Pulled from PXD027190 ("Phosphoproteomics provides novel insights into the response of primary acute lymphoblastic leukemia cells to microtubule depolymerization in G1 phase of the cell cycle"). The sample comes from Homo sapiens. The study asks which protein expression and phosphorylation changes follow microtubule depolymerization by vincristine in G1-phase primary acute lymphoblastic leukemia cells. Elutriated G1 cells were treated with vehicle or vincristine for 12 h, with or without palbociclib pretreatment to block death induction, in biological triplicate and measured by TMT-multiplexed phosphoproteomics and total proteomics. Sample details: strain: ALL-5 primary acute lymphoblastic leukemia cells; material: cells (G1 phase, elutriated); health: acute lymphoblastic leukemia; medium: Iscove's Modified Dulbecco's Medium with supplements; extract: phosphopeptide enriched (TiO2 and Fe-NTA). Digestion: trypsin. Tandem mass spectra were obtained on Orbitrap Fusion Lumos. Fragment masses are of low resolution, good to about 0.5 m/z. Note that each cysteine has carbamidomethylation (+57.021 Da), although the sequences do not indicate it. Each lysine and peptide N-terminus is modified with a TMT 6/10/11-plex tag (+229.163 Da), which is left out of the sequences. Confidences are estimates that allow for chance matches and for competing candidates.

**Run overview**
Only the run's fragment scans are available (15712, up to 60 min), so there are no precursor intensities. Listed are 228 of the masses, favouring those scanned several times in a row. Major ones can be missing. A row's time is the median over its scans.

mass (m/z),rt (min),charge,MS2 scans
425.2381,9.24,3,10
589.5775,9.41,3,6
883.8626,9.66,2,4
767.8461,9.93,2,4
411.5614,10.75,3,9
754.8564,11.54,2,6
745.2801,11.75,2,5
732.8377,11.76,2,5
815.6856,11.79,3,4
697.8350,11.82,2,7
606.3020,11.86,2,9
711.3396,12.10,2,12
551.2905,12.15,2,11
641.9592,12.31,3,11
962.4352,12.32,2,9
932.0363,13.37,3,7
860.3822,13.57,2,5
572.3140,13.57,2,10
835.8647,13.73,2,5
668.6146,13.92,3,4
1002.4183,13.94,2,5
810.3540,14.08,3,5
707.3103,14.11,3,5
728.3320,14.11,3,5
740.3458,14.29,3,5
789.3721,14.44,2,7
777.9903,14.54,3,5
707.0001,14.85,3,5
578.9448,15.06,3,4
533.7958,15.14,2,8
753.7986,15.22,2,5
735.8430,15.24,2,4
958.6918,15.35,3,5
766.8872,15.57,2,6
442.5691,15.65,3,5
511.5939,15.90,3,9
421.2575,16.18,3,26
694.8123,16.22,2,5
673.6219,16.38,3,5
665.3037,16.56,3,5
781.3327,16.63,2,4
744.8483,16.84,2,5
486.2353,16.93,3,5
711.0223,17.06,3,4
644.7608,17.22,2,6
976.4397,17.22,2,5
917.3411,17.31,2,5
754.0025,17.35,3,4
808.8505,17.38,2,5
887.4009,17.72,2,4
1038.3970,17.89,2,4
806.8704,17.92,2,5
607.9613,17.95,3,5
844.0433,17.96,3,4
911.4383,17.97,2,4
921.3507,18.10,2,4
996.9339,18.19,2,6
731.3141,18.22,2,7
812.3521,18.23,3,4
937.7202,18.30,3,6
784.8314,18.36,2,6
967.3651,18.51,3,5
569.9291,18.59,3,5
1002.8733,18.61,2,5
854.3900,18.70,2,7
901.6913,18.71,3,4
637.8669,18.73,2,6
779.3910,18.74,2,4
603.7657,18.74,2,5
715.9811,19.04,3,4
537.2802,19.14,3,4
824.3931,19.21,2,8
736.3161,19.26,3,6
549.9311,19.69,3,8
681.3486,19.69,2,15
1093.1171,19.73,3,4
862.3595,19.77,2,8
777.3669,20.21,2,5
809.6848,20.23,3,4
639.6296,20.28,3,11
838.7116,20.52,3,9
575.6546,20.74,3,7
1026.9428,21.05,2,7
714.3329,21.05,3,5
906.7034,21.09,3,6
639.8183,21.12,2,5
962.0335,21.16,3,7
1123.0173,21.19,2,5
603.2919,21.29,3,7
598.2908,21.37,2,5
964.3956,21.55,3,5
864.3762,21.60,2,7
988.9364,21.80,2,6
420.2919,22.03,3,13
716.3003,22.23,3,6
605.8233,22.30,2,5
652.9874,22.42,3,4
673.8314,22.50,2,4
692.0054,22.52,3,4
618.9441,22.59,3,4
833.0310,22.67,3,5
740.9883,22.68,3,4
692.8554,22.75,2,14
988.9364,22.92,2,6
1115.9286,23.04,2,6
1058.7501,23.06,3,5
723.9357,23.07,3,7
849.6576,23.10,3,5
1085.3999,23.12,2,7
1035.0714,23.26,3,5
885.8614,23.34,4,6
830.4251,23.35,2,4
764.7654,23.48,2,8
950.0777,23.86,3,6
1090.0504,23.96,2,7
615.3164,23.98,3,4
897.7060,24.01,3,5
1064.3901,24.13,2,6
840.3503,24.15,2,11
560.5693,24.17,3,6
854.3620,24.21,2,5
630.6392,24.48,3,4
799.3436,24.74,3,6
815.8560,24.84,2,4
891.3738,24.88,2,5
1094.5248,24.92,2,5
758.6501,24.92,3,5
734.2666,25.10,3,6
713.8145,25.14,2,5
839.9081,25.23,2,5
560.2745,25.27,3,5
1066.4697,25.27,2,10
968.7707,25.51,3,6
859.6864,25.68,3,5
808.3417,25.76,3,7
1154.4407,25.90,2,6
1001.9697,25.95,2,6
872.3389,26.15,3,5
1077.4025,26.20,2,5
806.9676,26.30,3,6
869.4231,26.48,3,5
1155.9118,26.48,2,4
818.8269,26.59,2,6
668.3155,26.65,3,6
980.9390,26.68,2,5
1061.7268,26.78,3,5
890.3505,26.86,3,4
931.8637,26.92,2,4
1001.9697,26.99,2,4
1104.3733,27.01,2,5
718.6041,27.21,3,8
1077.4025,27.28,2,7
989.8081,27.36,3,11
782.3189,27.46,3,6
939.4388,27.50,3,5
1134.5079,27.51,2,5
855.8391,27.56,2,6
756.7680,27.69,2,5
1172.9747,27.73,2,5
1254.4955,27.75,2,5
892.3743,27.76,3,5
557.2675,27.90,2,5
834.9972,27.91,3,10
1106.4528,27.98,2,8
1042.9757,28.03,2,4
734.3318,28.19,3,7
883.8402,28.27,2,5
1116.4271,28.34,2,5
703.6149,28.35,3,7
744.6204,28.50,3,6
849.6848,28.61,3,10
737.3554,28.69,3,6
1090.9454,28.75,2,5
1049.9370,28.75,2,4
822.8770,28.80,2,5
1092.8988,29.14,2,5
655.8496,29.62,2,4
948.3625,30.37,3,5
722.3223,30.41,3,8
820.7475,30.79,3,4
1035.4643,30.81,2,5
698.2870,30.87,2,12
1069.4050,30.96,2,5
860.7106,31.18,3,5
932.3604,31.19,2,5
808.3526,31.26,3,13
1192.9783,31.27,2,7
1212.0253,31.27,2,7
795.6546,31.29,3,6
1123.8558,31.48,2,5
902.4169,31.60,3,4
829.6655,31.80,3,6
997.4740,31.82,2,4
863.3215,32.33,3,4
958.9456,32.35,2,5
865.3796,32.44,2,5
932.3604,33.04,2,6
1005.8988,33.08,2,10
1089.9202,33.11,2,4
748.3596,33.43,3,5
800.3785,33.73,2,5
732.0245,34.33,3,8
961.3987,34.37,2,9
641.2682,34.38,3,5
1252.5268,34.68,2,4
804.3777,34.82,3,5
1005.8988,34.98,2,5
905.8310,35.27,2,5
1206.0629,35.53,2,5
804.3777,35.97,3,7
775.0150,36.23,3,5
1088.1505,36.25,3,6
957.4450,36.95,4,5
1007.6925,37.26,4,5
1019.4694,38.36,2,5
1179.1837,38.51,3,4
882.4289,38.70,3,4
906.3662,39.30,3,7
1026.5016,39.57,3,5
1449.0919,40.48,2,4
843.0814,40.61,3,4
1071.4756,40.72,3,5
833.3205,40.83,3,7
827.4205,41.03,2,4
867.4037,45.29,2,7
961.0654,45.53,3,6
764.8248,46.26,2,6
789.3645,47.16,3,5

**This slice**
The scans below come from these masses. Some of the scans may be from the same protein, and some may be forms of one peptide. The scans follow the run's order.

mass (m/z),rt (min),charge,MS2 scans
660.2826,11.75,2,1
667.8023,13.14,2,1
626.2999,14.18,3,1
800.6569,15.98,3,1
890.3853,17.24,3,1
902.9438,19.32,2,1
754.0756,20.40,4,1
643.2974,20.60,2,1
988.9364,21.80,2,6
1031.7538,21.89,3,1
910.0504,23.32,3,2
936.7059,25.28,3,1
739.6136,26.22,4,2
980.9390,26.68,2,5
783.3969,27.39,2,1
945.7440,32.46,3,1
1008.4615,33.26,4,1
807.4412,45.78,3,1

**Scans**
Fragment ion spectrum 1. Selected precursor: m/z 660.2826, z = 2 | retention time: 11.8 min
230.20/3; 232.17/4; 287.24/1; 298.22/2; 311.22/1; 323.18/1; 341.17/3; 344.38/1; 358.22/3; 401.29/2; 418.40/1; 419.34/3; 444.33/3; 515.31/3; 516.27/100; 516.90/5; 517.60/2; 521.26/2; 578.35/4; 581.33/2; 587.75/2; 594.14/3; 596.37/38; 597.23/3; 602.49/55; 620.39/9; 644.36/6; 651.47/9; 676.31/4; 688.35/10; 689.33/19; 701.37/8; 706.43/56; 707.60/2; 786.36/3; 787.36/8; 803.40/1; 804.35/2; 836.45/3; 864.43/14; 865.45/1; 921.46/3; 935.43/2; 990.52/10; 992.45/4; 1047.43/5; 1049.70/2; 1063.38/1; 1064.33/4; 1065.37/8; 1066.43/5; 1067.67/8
Annotation: [(516.27, "b4"), (706.43, "y7-98"), (864.43, "b7"), (990.52, "b9-98"), (651.47, "p-18(2+)"), (787.36, "y7-17"), (701.37, "b6"), (644.36, "b5"), (1047.43, "b10-98"), (232.17, "y2"), (578.35, "y6-98"), (676.31, "y6"), (836.45, "a7"), (921.46, "b8"), (358.22, "y4-98"), (786.36, "y7-18"), (707.60, "y7-98 iso1"), (935.43, "y10-98"), (521.26, "y5-98"), (401.29, "b3"), (287.24, "b1"), (865.45, "b7 iso1")]
Potential peptides:
1. GGGDQGYGS(ph)GR (very strong, 99%)
Protein: RNA-binding protein 3 (RBM3, P98179)

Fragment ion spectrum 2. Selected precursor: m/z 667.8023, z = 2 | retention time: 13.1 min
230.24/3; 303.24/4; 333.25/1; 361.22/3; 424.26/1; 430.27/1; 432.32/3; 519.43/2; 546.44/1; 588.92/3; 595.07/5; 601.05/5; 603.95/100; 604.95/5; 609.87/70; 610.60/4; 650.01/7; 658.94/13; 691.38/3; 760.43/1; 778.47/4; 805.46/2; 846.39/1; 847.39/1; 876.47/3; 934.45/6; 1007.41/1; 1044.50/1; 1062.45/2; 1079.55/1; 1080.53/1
Annotation: [(658.94, "p-18(2+)"), (934.45, "b8-98"), (778.47, "b6"), (303.24, "y2"), (876.47, "y9-98"), (361.22, "b1"), (432.32, "b2"), (691.38, "b5"), (805.46, "y8-98"), (760.43, "b6-18"), (546.44, "y5-98"), (333.25, "a1"), (847.39, "b7-98")]
Potential peptides:
1. MASATSS(ph)SQR (weak, 50%)
2. MASATSSS(ph)QR (very weak, 25%)
3. MASATS(ph)SSQR (very weak, 15%)
Protein: E3 ubiquitin-protein ligase UHRF1 (UHRF1, Q96T88)

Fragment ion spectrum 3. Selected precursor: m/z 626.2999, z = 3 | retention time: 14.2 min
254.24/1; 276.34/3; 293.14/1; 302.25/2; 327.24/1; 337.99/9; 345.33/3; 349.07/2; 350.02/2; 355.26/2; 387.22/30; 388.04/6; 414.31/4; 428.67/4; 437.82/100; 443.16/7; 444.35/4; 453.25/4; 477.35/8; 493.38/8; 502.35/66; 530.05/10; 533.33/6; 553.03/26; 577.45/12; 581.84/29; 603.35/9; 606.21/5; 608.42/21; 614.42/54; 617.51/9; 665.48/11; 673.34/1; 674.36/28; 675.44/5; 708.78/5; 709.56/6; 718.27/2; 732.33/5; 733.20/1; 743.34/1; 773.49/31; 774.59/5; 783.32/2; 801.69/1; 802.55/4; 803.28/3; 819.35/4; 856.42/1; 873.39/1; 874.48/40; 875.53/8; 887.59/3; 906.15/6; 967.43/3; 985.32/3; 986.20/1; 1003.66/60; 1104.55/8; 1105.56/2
Annotation: [(437.82, "b7(2+)"), (502.35, "y9(2+)"), (1003.66, "y9"), (874.48, "b7"), (773.49, "b6"), (387.22, "b6(2+)"), (674.36, "b5 or b12(2+)"), (553.03, "y10(2+)"), (665.48, "b12-18(2+)"), (530.05, "y4 or b9(2+)"), (603.35, "b4"), (337.99, "b5(2+)"), (1104.55, "y10"), (477.35, "b8-18(2+)"), (875.53, "b7 iso1"), (493.38, "y9-18(2+)"), (443.16, "y3"), (533.33, "y5-98"), (732.33, "y6"), (774.59, "b6 iso1"), (819.35, "y7"), (453.25, "y9-98(2+)"), (276.34, "y2"), (345.33, "y3-98"), (733.20, "y6 iso1")]
Potential peptides:
1. SQSAAVTPSSTTSS(ph)TR (weak, 40%)
2. SQSAAVTPSSTTS(ph)STR (very weak, 20%)
3. SQSAAVTPSSTT(ph)SSTR (very weak, 10%)
4. SQSAAVTPSSTTSST(ph)R (very weak, 10%)
Protein: Proteasomal ubiquitin receptor ADRM1 (ADRM1, Q16186)

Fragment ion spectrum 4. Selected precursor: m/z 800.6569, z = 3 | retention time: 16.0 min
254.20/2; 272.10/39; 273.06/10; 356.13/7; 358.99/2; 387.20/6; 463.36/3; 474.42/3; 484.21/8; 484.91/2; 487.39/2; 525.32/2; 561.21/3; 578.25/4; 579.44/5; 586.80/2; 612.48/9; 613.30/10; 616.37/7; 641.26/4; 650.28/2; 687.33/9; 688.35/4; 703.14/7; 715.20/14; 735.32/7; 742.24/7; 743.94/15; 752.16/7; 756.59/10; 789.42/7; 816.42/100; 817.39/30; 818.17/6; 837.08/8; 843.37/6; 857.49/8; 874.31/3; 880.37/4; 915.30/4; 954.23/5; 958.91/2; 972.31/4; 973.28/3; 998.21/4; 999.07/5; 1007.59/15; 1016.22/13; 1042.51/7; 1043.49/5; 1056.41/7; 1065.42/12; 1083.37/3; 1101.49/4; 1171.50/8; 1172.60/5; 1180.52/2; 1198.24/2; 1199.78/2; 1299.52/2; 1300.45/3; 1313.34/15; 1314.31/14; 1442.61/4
Annotation: [(816.42, "b5"), (272.10, "y2"), (817.39, "b5 iso1"), (1007.59, "b15(2+)"), (743.94, "y13-98(2+)"), (715.20, "b10(2+)"), (1016.22, "b16-98(2+)"), (687.33, "b4"), (1171.50, "b8"), (857.49, "y14(2+)"), (837.08, "b12(2+)"), (616.37, "b3"), (1042.51, "b7"), (387.20, "y3"), (843.37, "y7"), (1043.49, "b7 iso1"), (954.23, "y8-18"), (1172.60, "b8 iso1"), (972.31, "y8"), (1101.49, "y9"), (880.37, "b13(2+)"), (641.26, "y5"), (688.35, "b4 iso1"), (1083.37, "y9-18"), (973.28, "y8 iso1"), (874.31, "y8-98"), (487.39, "b2"), (1299.52, "b9"), (650.28, "b9(2+)"), (254.20, "y2-18")]
Potential peptides:
1. EQEAEPEEQEEDSS(ph)SDPR (moderate, 65%)
2. EQEAEPEEQEEDSSS(ph)DPR (very weak, 20%)
3. EQEAEPEEQEEDS(ph)SSDPR (very weak, 15%)
Protein: Microfibrillar-associated protein 1 (MFAP1, P55081)

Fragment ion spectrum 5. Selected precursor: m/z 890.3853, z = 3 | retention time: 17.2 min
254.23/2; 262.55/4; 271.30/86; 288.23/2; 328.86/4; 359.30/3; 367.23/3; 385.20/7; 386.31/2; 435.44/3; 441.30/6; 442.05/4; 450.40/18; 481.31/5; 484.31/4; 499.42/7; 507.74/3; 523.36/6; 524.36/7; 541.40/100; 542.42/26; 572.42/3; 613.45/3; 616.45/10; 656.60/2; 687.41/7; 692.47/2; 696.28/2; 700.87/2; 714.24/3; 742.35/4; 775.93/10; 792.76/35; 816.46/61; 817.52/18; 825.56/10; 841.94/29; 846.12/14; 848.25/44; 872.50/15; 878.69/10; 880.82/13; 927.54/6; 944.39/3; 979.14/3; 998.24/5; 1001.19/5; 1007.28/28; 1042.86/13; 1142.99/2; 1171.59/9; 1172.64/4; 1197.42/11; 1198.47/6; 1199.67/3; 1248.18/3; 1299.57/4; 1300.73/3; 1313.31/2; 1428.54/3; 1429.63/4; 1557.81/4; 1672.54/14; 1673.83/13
Annotation: [(541.40, "y4"), (271.30, "y4(2+)"), (816.46, "b5"), (1007.28, "b15(2+)"), (542.42, "y4 iso1"), (450.40, "y8-98(2+)"), (817.52, "b5 iso1"), (1042.86, "y18-98(2+)"), (878.69, "y15-98(2+) or y14(2+)"), (616.45, "b3"), (1171.59, "b8"), (524.36, "y4-17"), (687.41, "b4"), (499.42, "y8(2+)"), (523.36, "y4-18"), (927.54, "y15(2+)"), (1172.64, "b8 iso1"), (1299.57, "b9"), (1557.81, "b11"), (328.86, "y5(2+)"), (1428.54, "b10"), (507.74, "y9-98(2+)"), (1248.18, "b19(2+)"), (359.30, "b1"), (1300.73, "b9 iso1"), (572.42, "y10-98(2+)"), (288.23, "y2"), (700.87, "y12-98(2+)")]
Potential peptides:
1. EQEAEPEEQEEDS(ph)SSDPRLR (weak, 45%)
2. EQEAEPEEQEEDSS(ph)SDPRLR (weak, 40%)
3. EQEAEPEEQEEDSSS(ph)DPRLR (very weak, 15%)
Protein: Microfibrillar-associated protein 1 (MFAP1, P55081)

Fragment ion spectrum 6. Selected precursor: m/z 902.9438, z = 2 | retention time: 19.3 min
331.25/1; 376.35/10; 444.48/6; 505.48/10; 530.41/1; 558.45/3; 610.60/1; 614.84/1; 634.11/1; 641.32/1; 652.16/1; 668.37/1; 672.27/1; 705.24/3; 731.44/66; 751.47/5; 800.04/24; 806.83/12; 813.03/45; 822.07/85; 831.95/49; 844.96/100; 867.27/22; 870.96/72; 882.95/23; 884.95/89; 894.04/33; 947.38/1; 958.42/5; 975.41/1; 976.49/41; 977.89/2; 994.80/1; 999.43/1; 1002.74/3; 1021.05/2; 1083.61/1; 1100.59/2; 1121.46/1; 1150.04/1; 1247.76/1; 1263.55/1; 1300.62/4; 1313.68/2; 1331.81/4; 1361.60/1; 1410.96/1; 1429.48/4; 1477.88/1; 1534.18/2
Annotation: [(731.44, "y4"), (976.49, "b7-98"), (894.04, "p-18(2+)"), (806.83, "b5"), (505.48, "y2"), (376.35, "y1"), (444.48, "b2"), (1429.48, "b10"), (1331.81, "b10-98"), (1300.62, "b9"), (705.24, "b4"), (1002.74, "y7-98"), (558.45, "b3"), (1100.59, "y7")]
Potential peptides:
1. TLNM(ox)TTS(ph)PEEK (strong, 90%)
2. TLNM(ox)TT(ph)SPEEK (very weak, 10%)
Protein: GMP synthase [glutamine-hydrolyzing] (GMPS, P49915)

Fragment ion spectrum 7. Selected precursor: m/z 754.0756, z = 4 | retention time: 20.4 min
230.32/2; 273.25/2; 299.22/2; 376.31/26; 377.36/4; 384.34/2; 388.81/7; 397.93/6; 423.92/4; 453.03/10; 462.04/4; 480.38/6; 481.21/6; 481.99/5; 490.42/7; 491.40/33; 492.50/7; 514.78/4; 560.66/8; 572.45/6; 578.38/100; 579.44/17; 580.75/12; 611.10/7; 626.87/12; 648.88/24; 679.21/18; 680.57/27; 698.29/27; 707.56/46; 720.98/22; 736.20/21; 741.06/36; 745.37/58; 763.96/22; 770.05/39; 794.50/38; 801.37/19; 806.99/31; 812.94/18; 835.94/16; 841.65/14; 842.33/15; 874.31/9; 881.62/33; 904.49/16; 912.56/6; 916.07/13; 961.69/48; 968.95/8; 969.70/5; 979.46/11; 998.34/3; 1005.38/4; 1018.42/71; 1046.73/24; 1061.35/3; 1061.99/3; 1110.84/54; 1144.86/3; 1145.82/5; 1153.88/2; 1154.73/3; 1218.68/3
Annotation: [(578.38, "y3"), (1110.84, "b17(2+)"), (961.69, "b14(2+)"), (707.56, "y4"), (794.50, "y5"), (491.40, "y2"), (881.62, "b13(2+)"), (680.57, "b10-98(2+)"), (376.31, "y1"), (1046.73, "b16(2+)"), (763.96, "b11-18(2+)"), (801.37, "b12(2+)"), (579.44, "y3 iso1"), (904.49, "y6-18"), (626.87, "y9(2+)"), (979.46, "y7"), (968.95, "b15-98(2+)"), (490.42, "y7(2+)"), (492.50, "y2 iso1"), (397.93, "y5(2+)"), (572.45, "b8-98(2+)"), (480.38, "b6(2+)"), (912.56, "b14-98(2+)"), (514.78, "b7-98(2+)"), (462.04, "y6(2+)"), (377.36, "y1 iso1"), (423.92, "b5(2+)"), (1218.68, "b19(2+)")]
Potential peptides:
1. ERDSELS(ph)DTDSGCCLGQSESDK (strong, 85%)
2. ERDS(ph)ELSDTDSGCCLGQSESDK (very weak, 5%)
Protein: E3 ubiquitin-protein ligase UHRF1 (UHRF1, Q96T88)

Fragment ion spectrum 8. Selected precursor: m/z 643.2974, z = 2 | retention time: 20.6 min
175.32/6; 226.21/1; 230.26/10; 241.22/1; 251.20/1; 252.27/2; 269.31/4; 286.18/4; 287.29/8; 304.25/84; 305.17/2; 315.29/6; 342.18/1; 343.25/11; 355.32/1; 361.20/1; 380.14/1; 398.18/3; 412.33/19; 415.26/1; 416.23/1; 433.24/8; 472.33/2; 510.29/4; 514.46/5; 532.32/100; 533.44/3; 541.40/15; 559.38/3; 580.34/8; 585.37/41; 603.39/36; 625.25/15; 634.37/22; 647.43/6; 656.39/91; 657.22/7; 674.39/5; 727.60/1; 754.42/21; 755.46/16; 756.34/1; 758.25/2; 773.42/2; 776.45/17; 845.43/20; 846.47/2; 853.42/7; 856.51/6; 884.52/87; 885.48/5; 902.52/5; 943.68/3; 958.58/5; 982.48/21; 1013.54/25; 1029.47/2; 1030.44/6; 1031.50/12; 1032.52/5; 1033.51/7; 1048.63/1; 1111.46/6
Annotation: [(532.32, "y4"), (656.39, "b4-98"), (884.52, "b6-98"), (304.25, "y2"), (1013.54, "b7-98"), (634.37, "p-18(2+)"), (754.42, "b4"), (982.48, "b6"), (845.43, "y7-98"), (412.33, "b2-98"), (776.45, "y6"), (541.40, "b3-98"), (343.25, "b1"), (433.24, "y3"), (853.42, "b5"), (657.22, "b4-98 iso1"), (647.43, "y5"), (315.29, "a1"), (1111.46, "b7"), (175.32, "y1"), (885.48, "b6-98 iso1"), (286.18, "y2-18"), (510.29, "b2"), (533.44, "y4 iso1"), (846.47, "y7-98 iso1")]
Potential peptides:
1. IS(ph)EDVEER (very strong, 99%)
Protein: Microfibrillar-associated protein 1 (MFAP1, P55081)

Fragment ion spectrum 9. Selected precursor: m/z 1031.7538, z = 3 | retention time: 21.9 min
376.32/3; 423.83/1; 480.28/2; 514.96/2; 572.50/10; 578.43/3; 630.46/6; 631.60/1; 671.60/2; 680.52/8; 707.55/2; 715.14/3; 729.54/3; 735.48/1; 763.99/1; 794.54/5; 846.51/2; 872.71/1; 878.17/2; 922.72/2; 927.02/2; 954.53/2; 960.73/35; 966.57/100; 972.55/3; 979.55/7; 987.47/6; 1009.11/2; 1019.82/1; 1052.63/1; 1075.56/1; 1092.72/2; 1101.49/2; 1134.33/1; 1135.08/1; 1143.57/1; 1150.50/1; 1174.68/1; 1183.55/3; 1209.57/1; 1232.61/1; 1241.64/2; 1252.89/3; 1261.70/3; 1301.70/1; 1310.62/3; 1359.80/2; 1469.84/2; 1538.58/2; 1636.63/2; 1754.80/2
Relative to scan 7, this peptide measures about 79.97 Da heavier. Shared peaks include scan 7's y1, y3, y4, y5 and y7.
Annotation: [(572.50, "b8-98(2+)"), (680.52, "b10-98(2+)"), (979.55, "y7"), (630.46, "b3"), (794.54, "y5"), (1310.62, "b21-98(2+)"), (1183.55, "y19-98(2+)"), (729.54, "b10(2+)"), (376.32, "y1"), (578.43, "y3"), (1101.49, "b17-98(2+)"), (1469.84, "y11"), (1241.64, "b8"), (1092.72, "y8"), (927.02, "y14(2+)"), (707.55, "y4"), (1009.11, "b15-98(2+)"), (846.51, "b5"), (1754.80, "y14-98"), (631.60, "b3 iso1")]
Potential peptides:
1. ERDSELS(ph)DTDS(ph)GCCLGQSESDK (strong, 90%)
Protein: E3 ubiquitin-protein ligase UHRF1 (UHRF1, Q96T88)

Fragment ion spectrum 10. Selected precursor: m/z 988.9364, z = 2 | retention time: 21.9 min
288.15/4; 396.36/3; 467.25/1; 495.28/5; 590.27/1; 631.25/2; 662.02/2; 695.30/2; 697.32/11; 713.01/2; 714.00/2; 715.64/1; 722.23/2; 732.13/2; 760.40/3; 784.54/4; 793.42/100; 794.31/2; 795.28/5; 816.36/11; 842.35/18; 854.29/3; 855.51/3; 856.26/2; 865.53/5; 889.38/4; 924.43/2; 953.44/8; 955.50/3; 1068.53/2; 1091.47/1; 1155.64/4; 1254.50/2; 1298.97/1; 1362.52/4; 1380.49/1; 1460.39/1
Annotation: [(793.42, "y7"), (697.32, "y14-98(2+)"), (865.53, "y9-98"), (1362.52, "y13"), (794.31, "y7 iso1"), (695.30, "y7-98"), (722.23, "y6")]
Potential peptides:
1. QQEEAQAVAAAS(ph)AAS(ph)R (weak, 45%)
Protein: Sodium channel protein type 3 subunit alpha (SCN3A, Q9NY46), if the peptide is right

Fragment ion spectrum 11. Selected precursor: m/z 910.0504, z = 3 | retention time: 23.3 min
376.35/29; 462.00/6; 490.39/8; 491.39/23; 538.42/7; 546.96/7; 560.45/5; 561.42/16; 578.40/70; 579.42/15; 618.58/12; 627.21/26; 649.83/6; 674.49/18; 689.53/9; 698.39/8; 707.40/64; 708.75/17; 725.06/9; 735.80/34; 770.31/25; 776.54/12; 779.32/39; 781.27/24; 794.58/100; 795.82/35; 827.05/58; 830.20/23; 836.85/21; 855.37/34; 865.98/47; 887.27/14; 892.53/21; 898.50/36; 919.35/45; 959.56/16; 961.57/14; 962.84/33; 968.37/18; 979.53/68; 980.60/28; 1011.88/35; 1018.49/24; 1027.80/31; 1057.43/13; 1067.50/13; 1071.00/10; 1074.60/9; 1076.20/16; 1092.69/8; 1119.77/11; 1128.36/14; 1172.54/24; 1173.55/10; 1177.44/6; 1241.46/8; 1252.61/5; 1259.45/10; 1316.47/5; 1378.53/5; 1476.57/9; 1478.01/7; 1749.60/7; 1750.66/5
Against scan 7, this peptide measures about 285.14 Da lighter. Shared peaks include scan 7's y1, y2, y3, y4, y5, y6(2+), y7 and y7(2+). Moved by the same mass, divided by the ion's charge: that scan's b17(2+) to 968.37 (b15(2+) here), b19(2+) to 1076.20 (b17(2+) here).
Annotation: [(794.58, "y5"), (578.40, "y3"), (979.53, "y7"), (707.40, "y4"), (919.35, "b15-98(2+)"), (779.32, "y12(2+)"), (1011.88, "b16(2+)"), (735.80, "y11(2+)"), (962.84, "b16-98(2+)"), (1027.80, "y16(2+)"), (376.35, "y1"), (980.60, "y7 iso1"), (1172.54, "b8"), (491.39, "y2"), (836.85, "y13(2+)"), (968.37, "b15(2+)"), (674.49, "b4"), (959.56, "b7-98"), (1076.20, "b17(2+)"), (561.42, "b3"), (579.42, "y3 iso1"), (887.27, "y14(2+)"), (961.57, "y7-18"), (1128.36, "b19-98(2+)"), (1057.43, "b7"), (776.54, "y5-18"), (1119.77, "b18(2+)"), (1259.45, "b9"), (1173.55, "b8 iso1"), (1074.60, "y8-18 or b8-98"), (1476.57, "b11"), (490.39, "y7(2+)"), (1092.69, "y8"), (1241.46, "b9-18"), (546.96, "y8(2+)"), (1749.60, "b13"), (462.00, "y6(2+)"), (649.83, "b10-18(2+)"), (1750.66, "b13 iso1"), (1378.53, "b11-98"), (1316.47, "b10"), (1252.61, "y9"), (560.45, "y3-18")]
Potential peptides:
1. DSELS(ph)DTDSGCCLGQSESDK (strong, 85%)
2. DSELSDT(ph)DSGCCLGQSESDK (very weak, 5%)
Protein: E3 ubiquitin-protein ligase UHRF1 (UHRF1, Q96T88)

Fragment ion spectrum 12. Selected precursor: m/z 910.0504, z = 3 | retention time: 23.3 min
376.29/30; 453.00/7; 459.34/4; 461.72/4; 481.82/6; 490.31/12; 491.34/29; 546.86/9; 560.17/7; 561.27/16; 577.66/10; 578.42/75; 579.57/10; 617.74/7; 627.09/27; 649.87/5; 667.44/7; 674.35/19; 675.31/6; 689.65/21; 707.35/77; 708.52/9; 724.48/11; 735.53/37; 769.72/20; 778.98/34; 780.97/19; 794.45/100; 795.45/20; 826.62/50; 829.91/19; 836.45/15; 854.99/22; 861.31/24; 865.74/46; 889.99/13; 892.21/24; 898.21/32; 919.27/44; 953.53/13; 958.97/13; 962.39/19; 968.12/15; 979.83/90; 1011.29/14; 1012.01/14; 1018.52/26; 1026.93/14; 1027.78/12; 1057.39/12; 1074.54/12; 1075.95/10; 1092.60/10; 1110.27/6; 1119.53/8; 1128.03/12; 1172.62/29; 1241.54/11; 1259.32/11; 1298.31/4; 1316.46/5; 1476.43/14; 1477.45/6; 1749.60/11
Same precursor as scan 11 and at about the same time. Shared peaks include that scan's y5, y6(2+), y7(2+), y8, y8(2+), y11(2+), y12(2+) and y13(2+).
Annotation: [(794.45, "y5"), (707.35, "y4"), (578.42, "y3"), (826.62, "b13-98(2+)"), (919.27, "b15-98(2+)"), (735.53, "y11(2+)"), (778.98, "y12(2+)"), (376.29, "y1"), (1172.62, "b8"), (491.34, "y2"), (627.09, "y9(2+)"), (854.99, "b14-98(2+)"), (795.45, "y5 iso1"), (962.39, "b16-98(2+)"), (674.35, "b4"), (561.27, "b3"), (968.12, "b15(2+)"), (836.45, "y13(2+)"), (1476.43, "b11"), (1026.93, "b17-98(2+)"), (1011.29, "b16(2+)"), (958.97, "b15-18(2+)"), (490.31, "y7(2+)"), (1057.39, "b7"), (1074.54, "b8-98"), (1128.03, "b19-98(2+)"), (1749.60, "b13"), (1241.54, "b9-18"), (1092.60, "y8"), (579.57, "y3 iso1"), (546.86, "y8(2+)"), (708.52, "y4 iso1"), (1119.53, "b18(2+)"), (675.31, "b4 iso1"), (1477.45, "b11 iso1"), (649.87, "b10-18(2+)"), (1316.46, "b10"), (461.72, "y6(2+)")]
Potential peptides:
1. DSELS(ph)DTDSGCCLGQSESDK (strong, 90%)
2. DSELSDT(ph)DSGCCLGQSESDK (very weak, 5%)
Protein: E3 ubiquitin-protein ligase UHRF1 (UHRF1, Q96T88)

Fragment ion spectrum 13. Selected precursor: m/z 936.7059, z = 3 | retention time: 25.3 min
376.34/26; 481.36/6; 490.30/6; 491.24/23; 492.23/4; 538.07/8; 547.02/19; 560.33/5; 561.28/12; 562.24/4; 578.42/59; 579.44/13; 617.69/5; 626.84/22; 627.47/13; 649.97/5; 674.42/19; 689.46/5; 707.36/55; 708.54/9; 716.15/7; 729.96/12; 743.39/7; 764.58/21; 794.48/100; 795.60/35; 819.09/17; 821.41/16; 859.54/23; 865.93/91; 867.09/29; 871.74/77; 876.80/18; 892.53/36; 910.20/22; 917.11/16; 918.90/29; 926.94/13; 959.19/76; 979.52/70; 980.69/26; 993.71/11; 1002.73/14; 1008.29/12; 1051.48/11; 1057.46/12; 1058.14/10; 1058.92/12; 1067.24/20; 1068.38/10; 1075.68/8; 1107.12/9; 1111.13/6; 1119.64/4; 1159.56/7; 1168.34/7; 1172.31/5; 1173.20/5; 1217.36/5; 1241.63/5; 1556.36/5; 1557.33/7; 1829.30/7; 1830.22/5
Compared with scan 11, the neutral mass is about 79.97 Da heavier. The peaks in common include scan 11's y1, y2, y3, y4, y5, y7, y7(2+) and y8(2+). Shifted by that mass, divided by the ion's charge: that scan's b15(2+) to 1008.29, b16(2+) to 1051.48, b18(2+) to 1159.56, y12(2+) to 819.09, y13(2+) to 876.80.
Annotation: [(794.48, "y5"), (959.19, "b15-98(2+)"), (979.52, "y7"), (578.42, "y3"), (707.36, "y4"), (795.60, "y5 iso1"), (376.34, "y1"), (980.69, "y7 iso1"), (491.24, "y2"), (626.84, "y9(2+)"), (1067.24, "b17-98(2+)"), (547.02, "y8(2+)"), (674.42, "b4"), (876.80, "y13(2+)"), (819.09, "y12(2+)"), (1002.73, "b16-98(2+)"), (579.44, "y3 iso1"), (926.94, "y14(2+)"), (1057.46, "b7"), (1058.92, "y16-18(2+)"), (561.28, "b3"), (1008.29, "b15(2+)"), (729.96, "b11-98(2+)"), (1051.48, "b16(2+)"), (1107.12, "b17-18(2+)"), (708.54, "y4 iso1"), (1075.68, "y17-98(2+) or y8-17"), (743.39, "b5-98"), (1159.56, "b18(2+)"), (490.30, "y7(2+)"), (560.33, "y3-18"), (1241.63, "b9-98"), (649.97, "b10-98(2+)"), (689.46, "y4-18"), (492.23, "y2 iso1"), (562.24, "b3 iso1")]
Potential peptides:
1. DSELS(ph)DTDS(ph)GCCLGQSESDK (moderate, 75%)
2. DSELSDT(ph)DS(ph)GCCLGQSESDK (very weak, 20%)
Protein: E3 ubiquitin-protein ligase UHRF1 (UHRF1, Q96T88)

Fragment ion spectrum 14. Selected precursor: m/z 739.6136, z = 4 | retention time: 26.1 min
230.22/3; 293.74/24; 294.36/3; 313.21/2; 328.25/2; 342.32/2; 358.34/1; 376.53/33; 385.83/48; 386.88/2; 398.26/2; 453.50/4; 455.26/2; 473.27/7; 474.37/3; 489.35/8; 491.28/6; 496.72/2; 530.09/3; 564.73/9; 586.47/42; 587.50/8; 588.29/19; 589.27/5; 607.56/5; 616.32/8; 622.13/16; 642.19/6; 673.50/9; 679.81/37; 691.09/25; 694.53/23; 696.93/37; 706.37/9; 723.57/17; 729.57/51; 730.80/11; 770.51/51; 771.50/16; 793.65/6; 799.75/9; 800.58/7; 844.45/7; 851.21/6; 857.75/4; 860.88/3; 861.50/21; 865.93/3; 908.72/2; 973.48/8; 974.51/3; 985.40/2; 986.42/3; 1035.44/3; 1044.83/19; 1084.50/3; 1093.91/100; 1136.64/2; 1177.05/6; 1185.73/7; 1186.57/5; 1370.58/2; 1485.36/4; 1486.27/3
Annotation: [(1093.91, "b14(2+)"), (770.51, "y5"), (729.57, "b4"), (385.83, "y5(2+)"), (586.47, "y3"), (679.81, "y8(2+)"), (376.53, "y1"), (293.74, "y3(2+)"), (694.53, "b10-98(2+)"), (588.29, "a3"), (1044.83, "b14-98(2+)"), (771.50, "y5 iso1"), (622.13, "y7(2+)"), (799.75, "b11(2+)"), (564.73, "y6(2+)"), (673.50, "y4"), (489.35, "y2"), (616.32, "b3"), (587.50, "y3 iso1"), (973.48, "b6"), (844.45, "b5"), (851.21, "y11(2+)"), (793.65, "y10(2+)"), (1084.50, "b14-18(2+)"), (974.51, "b6 iso1"), (865.93, "b13-98(2+)"), (1370.58, "b9"), (1136.64, "b16-98(2+)")]
Potential peptides:
1. QEEIDES(ph)DDDLDDKPSPIK (very strong, 99%)
Protein: Arf-GAP with SH3 domain, ANK repeat and PH domain-containing protein 1 (ASAP1, Q9ULH1)

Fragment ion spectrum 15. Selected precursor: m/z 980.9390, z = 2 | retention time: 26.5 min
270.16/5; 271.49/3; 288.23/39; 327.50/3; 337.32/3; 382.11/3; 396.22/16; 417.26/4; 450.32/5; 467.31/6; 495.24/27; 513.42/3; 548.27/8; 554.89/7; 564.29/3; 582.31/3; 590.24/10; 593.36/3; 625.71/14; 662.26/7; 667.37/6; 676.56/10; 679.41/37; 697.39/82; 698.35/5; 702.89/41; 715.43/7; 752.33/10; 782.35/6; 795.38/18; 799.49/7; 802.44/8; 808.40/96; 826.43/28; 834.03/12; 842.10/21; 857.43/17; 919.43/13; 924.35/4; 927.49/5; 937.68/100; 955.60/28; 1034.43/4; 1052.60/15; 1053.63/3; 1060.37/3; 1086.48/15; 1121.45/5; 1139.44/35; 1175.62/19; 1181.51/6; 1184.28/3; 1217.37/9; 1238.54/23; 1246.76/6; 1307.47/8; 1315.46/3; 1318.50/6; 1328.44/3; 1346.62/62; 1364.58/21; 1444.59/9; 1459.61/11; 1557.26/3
Annotation: nothing assigned
Potential peptides: unidentified

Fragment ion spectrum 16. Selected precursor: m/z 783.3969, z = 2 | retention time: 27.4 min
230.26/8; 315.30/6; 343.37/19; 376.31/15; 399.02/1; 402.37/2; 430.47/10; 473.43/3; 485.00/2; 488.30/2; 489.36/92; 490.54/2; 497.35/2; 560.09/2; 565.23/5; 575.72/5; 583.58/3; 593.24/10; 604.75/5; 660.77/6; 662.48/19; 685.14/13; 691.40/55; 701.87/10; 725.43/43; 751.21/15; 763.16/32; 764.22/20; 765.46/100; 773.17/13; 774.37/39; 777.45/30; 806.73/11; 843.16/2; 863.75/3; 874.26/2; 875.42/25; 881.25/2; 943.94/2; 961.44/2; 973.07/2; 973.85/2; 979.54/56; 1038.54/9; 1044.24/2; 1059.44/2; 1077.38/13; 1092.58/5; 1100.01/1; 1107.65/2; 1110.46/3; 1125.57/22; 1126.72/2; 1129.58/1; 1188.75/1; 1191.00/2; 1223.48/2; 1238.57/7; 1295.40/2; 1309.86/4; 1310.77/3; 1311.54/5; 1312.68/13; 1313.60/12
Annotation: [(489.36, "y2"), (979.54, "b7-98"), (691.40, "y4"), (774.37, "p-18(2+)"), (777.45, "b5-98"), (875.42, "b5 or y6-98"), (1125.57, "y8-98"), (662.48, "b4-98"), (343.37, "b1"), (376.31, "y1"), (1077.38, "b7"), (806.73, "y5"), (430.47, "b2"), (593.24, "b3"), (1038.54, "y7-98"), (315.30, "a1"), (1092.58, "b8-98"), (565.23, "a3"), (1223.48, "y8"), (1059.44, "b7-18"), (1126.72, "y8-98 iso1"), (490.54, "y2 iso1")]
Potential peptides:
1. LSYS(ph)DSDLK (very strong, 99%)
Protein: Protein tyrosine phosphatase domain-containing protein 1 (PTPDC1, A2A3K4)

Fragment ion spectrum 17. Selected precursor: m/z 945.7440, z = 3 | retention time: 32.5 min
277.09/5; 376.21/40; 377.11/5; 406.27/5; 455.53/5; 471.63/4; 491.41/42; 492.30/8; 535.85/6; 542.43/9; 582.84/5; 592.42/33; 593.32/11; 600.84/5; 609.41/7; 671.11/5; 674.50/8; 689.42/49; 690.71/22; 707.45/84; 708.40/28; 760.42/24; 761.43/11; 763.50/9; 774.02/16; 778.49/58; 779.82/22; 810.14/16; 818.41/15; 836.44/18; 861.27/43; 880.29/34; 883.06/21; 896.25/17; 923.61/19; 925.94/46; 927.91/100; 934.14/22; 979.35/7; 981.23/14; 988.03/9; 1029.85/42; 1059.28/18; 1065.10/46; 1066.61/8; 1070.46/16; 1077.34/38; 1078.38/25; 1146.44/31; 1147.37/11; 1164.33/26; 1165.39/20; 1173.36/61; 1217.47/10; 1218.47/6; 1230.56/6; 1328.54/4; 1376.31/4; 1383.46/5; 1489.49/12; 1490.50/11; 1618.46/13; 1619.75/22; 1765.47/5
Annotation: [(707.45, "y4"), (1173.36, "b18(2+)"), (778.49, "y5"), (1065.10, "b16(2+)"), (861.27, "b5"), (491.41, "y2"), (1029.85, "b15(2+)"), (376.21, "y1"), (1077.34, "b7"), (880.29, "y13(2+)"), (592.42, "y3"), (1146.44, "b8-18"), (708.40, "y4 iso1"), (1164.33, "b8"), (1078.38, "b7 iso1"), (760.42, "y5-18"), (1165.39, "b8 iso1"), (923.61, "y6-18"), (836.44, "y12(2+)"), (1059.28, "b7-18"), (810.14, "b12(2+)"), (1070.46, "y7"), (1618.46, "b12"), (1489.49, "b11"), (761.43, "y5-18 iso1"), (1490.50, "b11 iso1"), (593.32, "y3 iso1"), (1147.37, "b8-18 iso1"), (1217.47, "y8"), (988.03, "y15(2+)"), (492.30, "y2 iso1"), (609.41, "y8(2+)"), (535.85, "y7(2+)"), (1230.56, "b19(2+)"), (1218.47, "y8 iso1"), (377.11, "y1 iso1"), (582.84, "b8(2+)"), (1765.47, "b13"), (1328.54, "y9-18"), (471.63, "y6(2+)"), (1376.31, "b10")]
Potential peptides:
1. DSEGY(ph)SESPDLEFEYADTDK (moderate, 75%)
2. DS(ph)EGYSESPDLEFEYADTDK (very weak, 20%)
Protein: Striatin-interacting protein 1 (STRIP1, Q5VSL9)

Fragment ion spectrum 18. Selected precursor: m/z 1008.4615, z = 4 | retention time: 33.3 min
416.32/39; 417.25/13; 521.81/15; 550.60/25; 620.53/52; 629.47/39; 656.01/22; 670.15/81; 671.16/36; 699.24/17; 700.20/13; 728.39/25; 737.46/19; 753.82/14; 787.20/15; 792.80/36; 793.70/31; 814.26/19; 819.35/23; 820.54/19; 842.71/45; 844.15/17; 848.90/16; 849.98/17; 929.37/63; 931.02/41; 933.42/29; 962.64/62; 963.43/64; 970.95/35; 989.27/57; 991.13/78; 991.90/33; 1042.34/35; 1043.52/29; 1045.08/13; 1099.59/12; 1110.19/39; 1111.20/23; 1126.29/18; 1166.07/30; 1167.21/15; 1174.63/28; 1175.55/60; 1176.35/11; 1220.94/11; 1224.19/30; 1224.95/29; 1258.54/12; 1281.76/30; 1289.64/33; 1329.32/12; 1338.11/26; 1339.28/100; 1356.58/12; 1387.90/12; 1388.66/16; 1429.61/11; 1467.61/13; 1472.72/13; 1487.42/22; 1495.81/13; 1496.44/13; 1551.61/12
Annotation: [(929.37, "b7"), (416.32, "b2"), (1110.19, "y19(2+)"), (1042.34, "b8"), (1224.19, "y21(2+)"), (1043.52, "b8 iso1"), (1174.63, "y10 or y20(2+)"), (1338.11, "y23(2+)"), (819.35, "y7"), (814.26, "b6"), (699.24, "b5"), (848.90, "y15(2+)"), (417.25, "b2 iso1"), (1467.61, "y13"), (1387.90, "y24(2+)"), (1551.61, "y28(2+)"), (1356.58, "b12"), (1099.59, "b9")]
Potential peptides:
1. ADPGEDDLGGTVDIVES(ph)EPENDHGVELLDQNSSIR (strong, 85%)
Protein: Zinc finger Y-chromosomal protein (ZFY, P08048) (or a close relative)

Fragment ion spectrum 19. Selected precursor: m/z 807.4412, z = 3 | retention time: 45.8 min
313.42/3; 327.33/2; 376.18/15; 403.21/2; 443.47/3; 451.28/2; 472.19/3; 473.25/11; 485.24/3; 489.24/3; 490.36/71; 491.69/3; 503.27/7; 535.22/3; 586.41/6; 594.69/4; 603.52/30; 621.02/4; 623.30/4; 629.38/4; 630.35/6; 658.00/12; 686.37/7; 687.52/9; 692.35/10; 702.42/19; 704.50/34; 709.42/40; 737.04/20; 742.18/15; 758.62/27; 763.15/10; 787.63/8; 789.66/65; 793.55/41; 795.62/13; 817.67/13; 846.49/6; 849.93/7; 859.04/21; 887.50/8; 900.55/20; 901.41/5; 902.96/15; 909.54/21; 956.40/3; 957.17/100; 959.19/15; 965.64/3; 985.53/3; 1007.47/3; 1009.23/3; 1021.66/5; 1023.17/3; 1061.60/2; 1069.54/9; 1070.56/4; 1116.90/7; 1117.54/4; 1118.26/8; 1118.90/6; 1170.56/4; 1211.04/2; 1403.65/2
Annotation: [(957.17, "b16-18(2+)"), (490.36, "y2"), (789.66, "b5-98"), (793.55, "b13-18(2+)"), (704.50, "y4"), (603.52, "y3"), (758.62, "b4 or y13-18(2+)"), (859.04, "b14(2+)"), (909.54, "b15(2+)"), (900.55, "b15-18(2+)"), (737.04, "b12-18(2+)"), (702.42, "b11(2+)"), (376.18, "y1"), (817.67, "y5"), (658.00, "b10-18(2+)"), (473.25, "y2-17"), (687.52, "y4-17"), (1069.54, "b7-18"), (887.50, "b5"), (586.41, "y3-17"), (1070.56, "b7-18 iso1"), (1170.56, "b8-18"), (1023.17, "b17(2+)"), (1403.65, "b11")]
Potential peptides:
1. LS(ph)FTESLTSGASLLTLNK (weak, 50%)
2. LSFT(ph)ESLTSGASLLTLNK (weak, 40%)
3. LSFTES(ph)LTSGASLLTLNK (very weak, 5%)
Protein: Nuclear factor NF-kappa-B p105 subunit (NFKB1, P19838)

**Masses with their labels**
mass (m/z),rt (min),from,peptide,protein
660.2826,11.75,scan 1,GGGDQGYGS(ph)GR,RBM3
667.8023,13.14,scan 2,MASATSS(ph)SQR (site uncertain),UHRF1
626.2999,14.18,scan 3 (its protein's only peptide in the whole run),SQSAAVTPSSTTSS(ph)TR (site uncertain),ADRM1 (rests on one peptide)
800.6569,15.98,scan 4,EQEAEPEEQEEDSS(ph)SDPR (site uncertain),MFAP1
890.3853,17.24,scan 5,EQEAEPEEQEEDS(ph)SSDPRLR (site uncertain),MFAP1
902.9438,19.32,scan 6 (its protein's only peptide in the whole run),TLNM(ox)TTS(ph)PEEK (site uncertain),GMPS (rests on one peptide)
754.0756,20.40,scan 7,ERDSELS(ph)DTDSGCCLGQSESDK (site uncertain),UHRF1
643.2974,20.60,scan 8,IS(ph)EDVEER,MFAP1
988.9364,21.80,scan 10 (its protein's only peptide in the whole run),QQEEAQAVAAAS(ph)AAS(ph)R (only a guess),"SCN3A, if the peptide is right (rests on one peptide)"
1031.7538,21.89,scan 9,ERDSELS(ph)DTDS(ph)GCCLGQSESDK,UHRF1
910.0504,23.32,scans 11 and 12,DSELS(ph)DTDSGCCLGQSESDK (site uncertain),UHRF1
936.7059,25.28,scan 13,DSELS(ph)DTDS(ph)GCCLGQSESDK (site uncertain),UHRF1
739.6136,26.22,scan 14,QEEIDES(ph)DDDLDDKPSPIK,ASAP1
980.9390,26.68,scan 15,unlabelled,-
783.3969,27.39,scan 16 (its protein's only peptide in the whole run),LSYS(ph)DSDLK,PTPDC1 (rests on one peptide)
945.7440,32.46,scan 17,DSEGY(ph)SESPDLEFEYADTDK (site uncertain),STRIP1
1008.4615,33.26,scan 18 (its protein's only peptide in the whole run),ADPGEDDLGGTVDIVES(ph)EPENDHGVELLDQNSSIR,ZFY (or a close relative) (rests on one peptide)
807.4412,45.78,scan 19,LS(ph)FTESLTSGASLLTLNK (site uncertain),NFKB1

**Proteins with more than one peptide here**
- Scans 2, 7, 9, 11, 12 and 13: 3 peptides of E3 ubiquitin-protein ligase UHRF1 (UHRF1, Q96T88). These scans cover residues 85-106 and 386-395 of its 793 residues.
- Scans 4, 5 and 8: 3 peptides of Microfibrillar-associated protein 1 (MFAP1, P55081). These scans cover residues 68-87 and 93-100 of its 439 residues.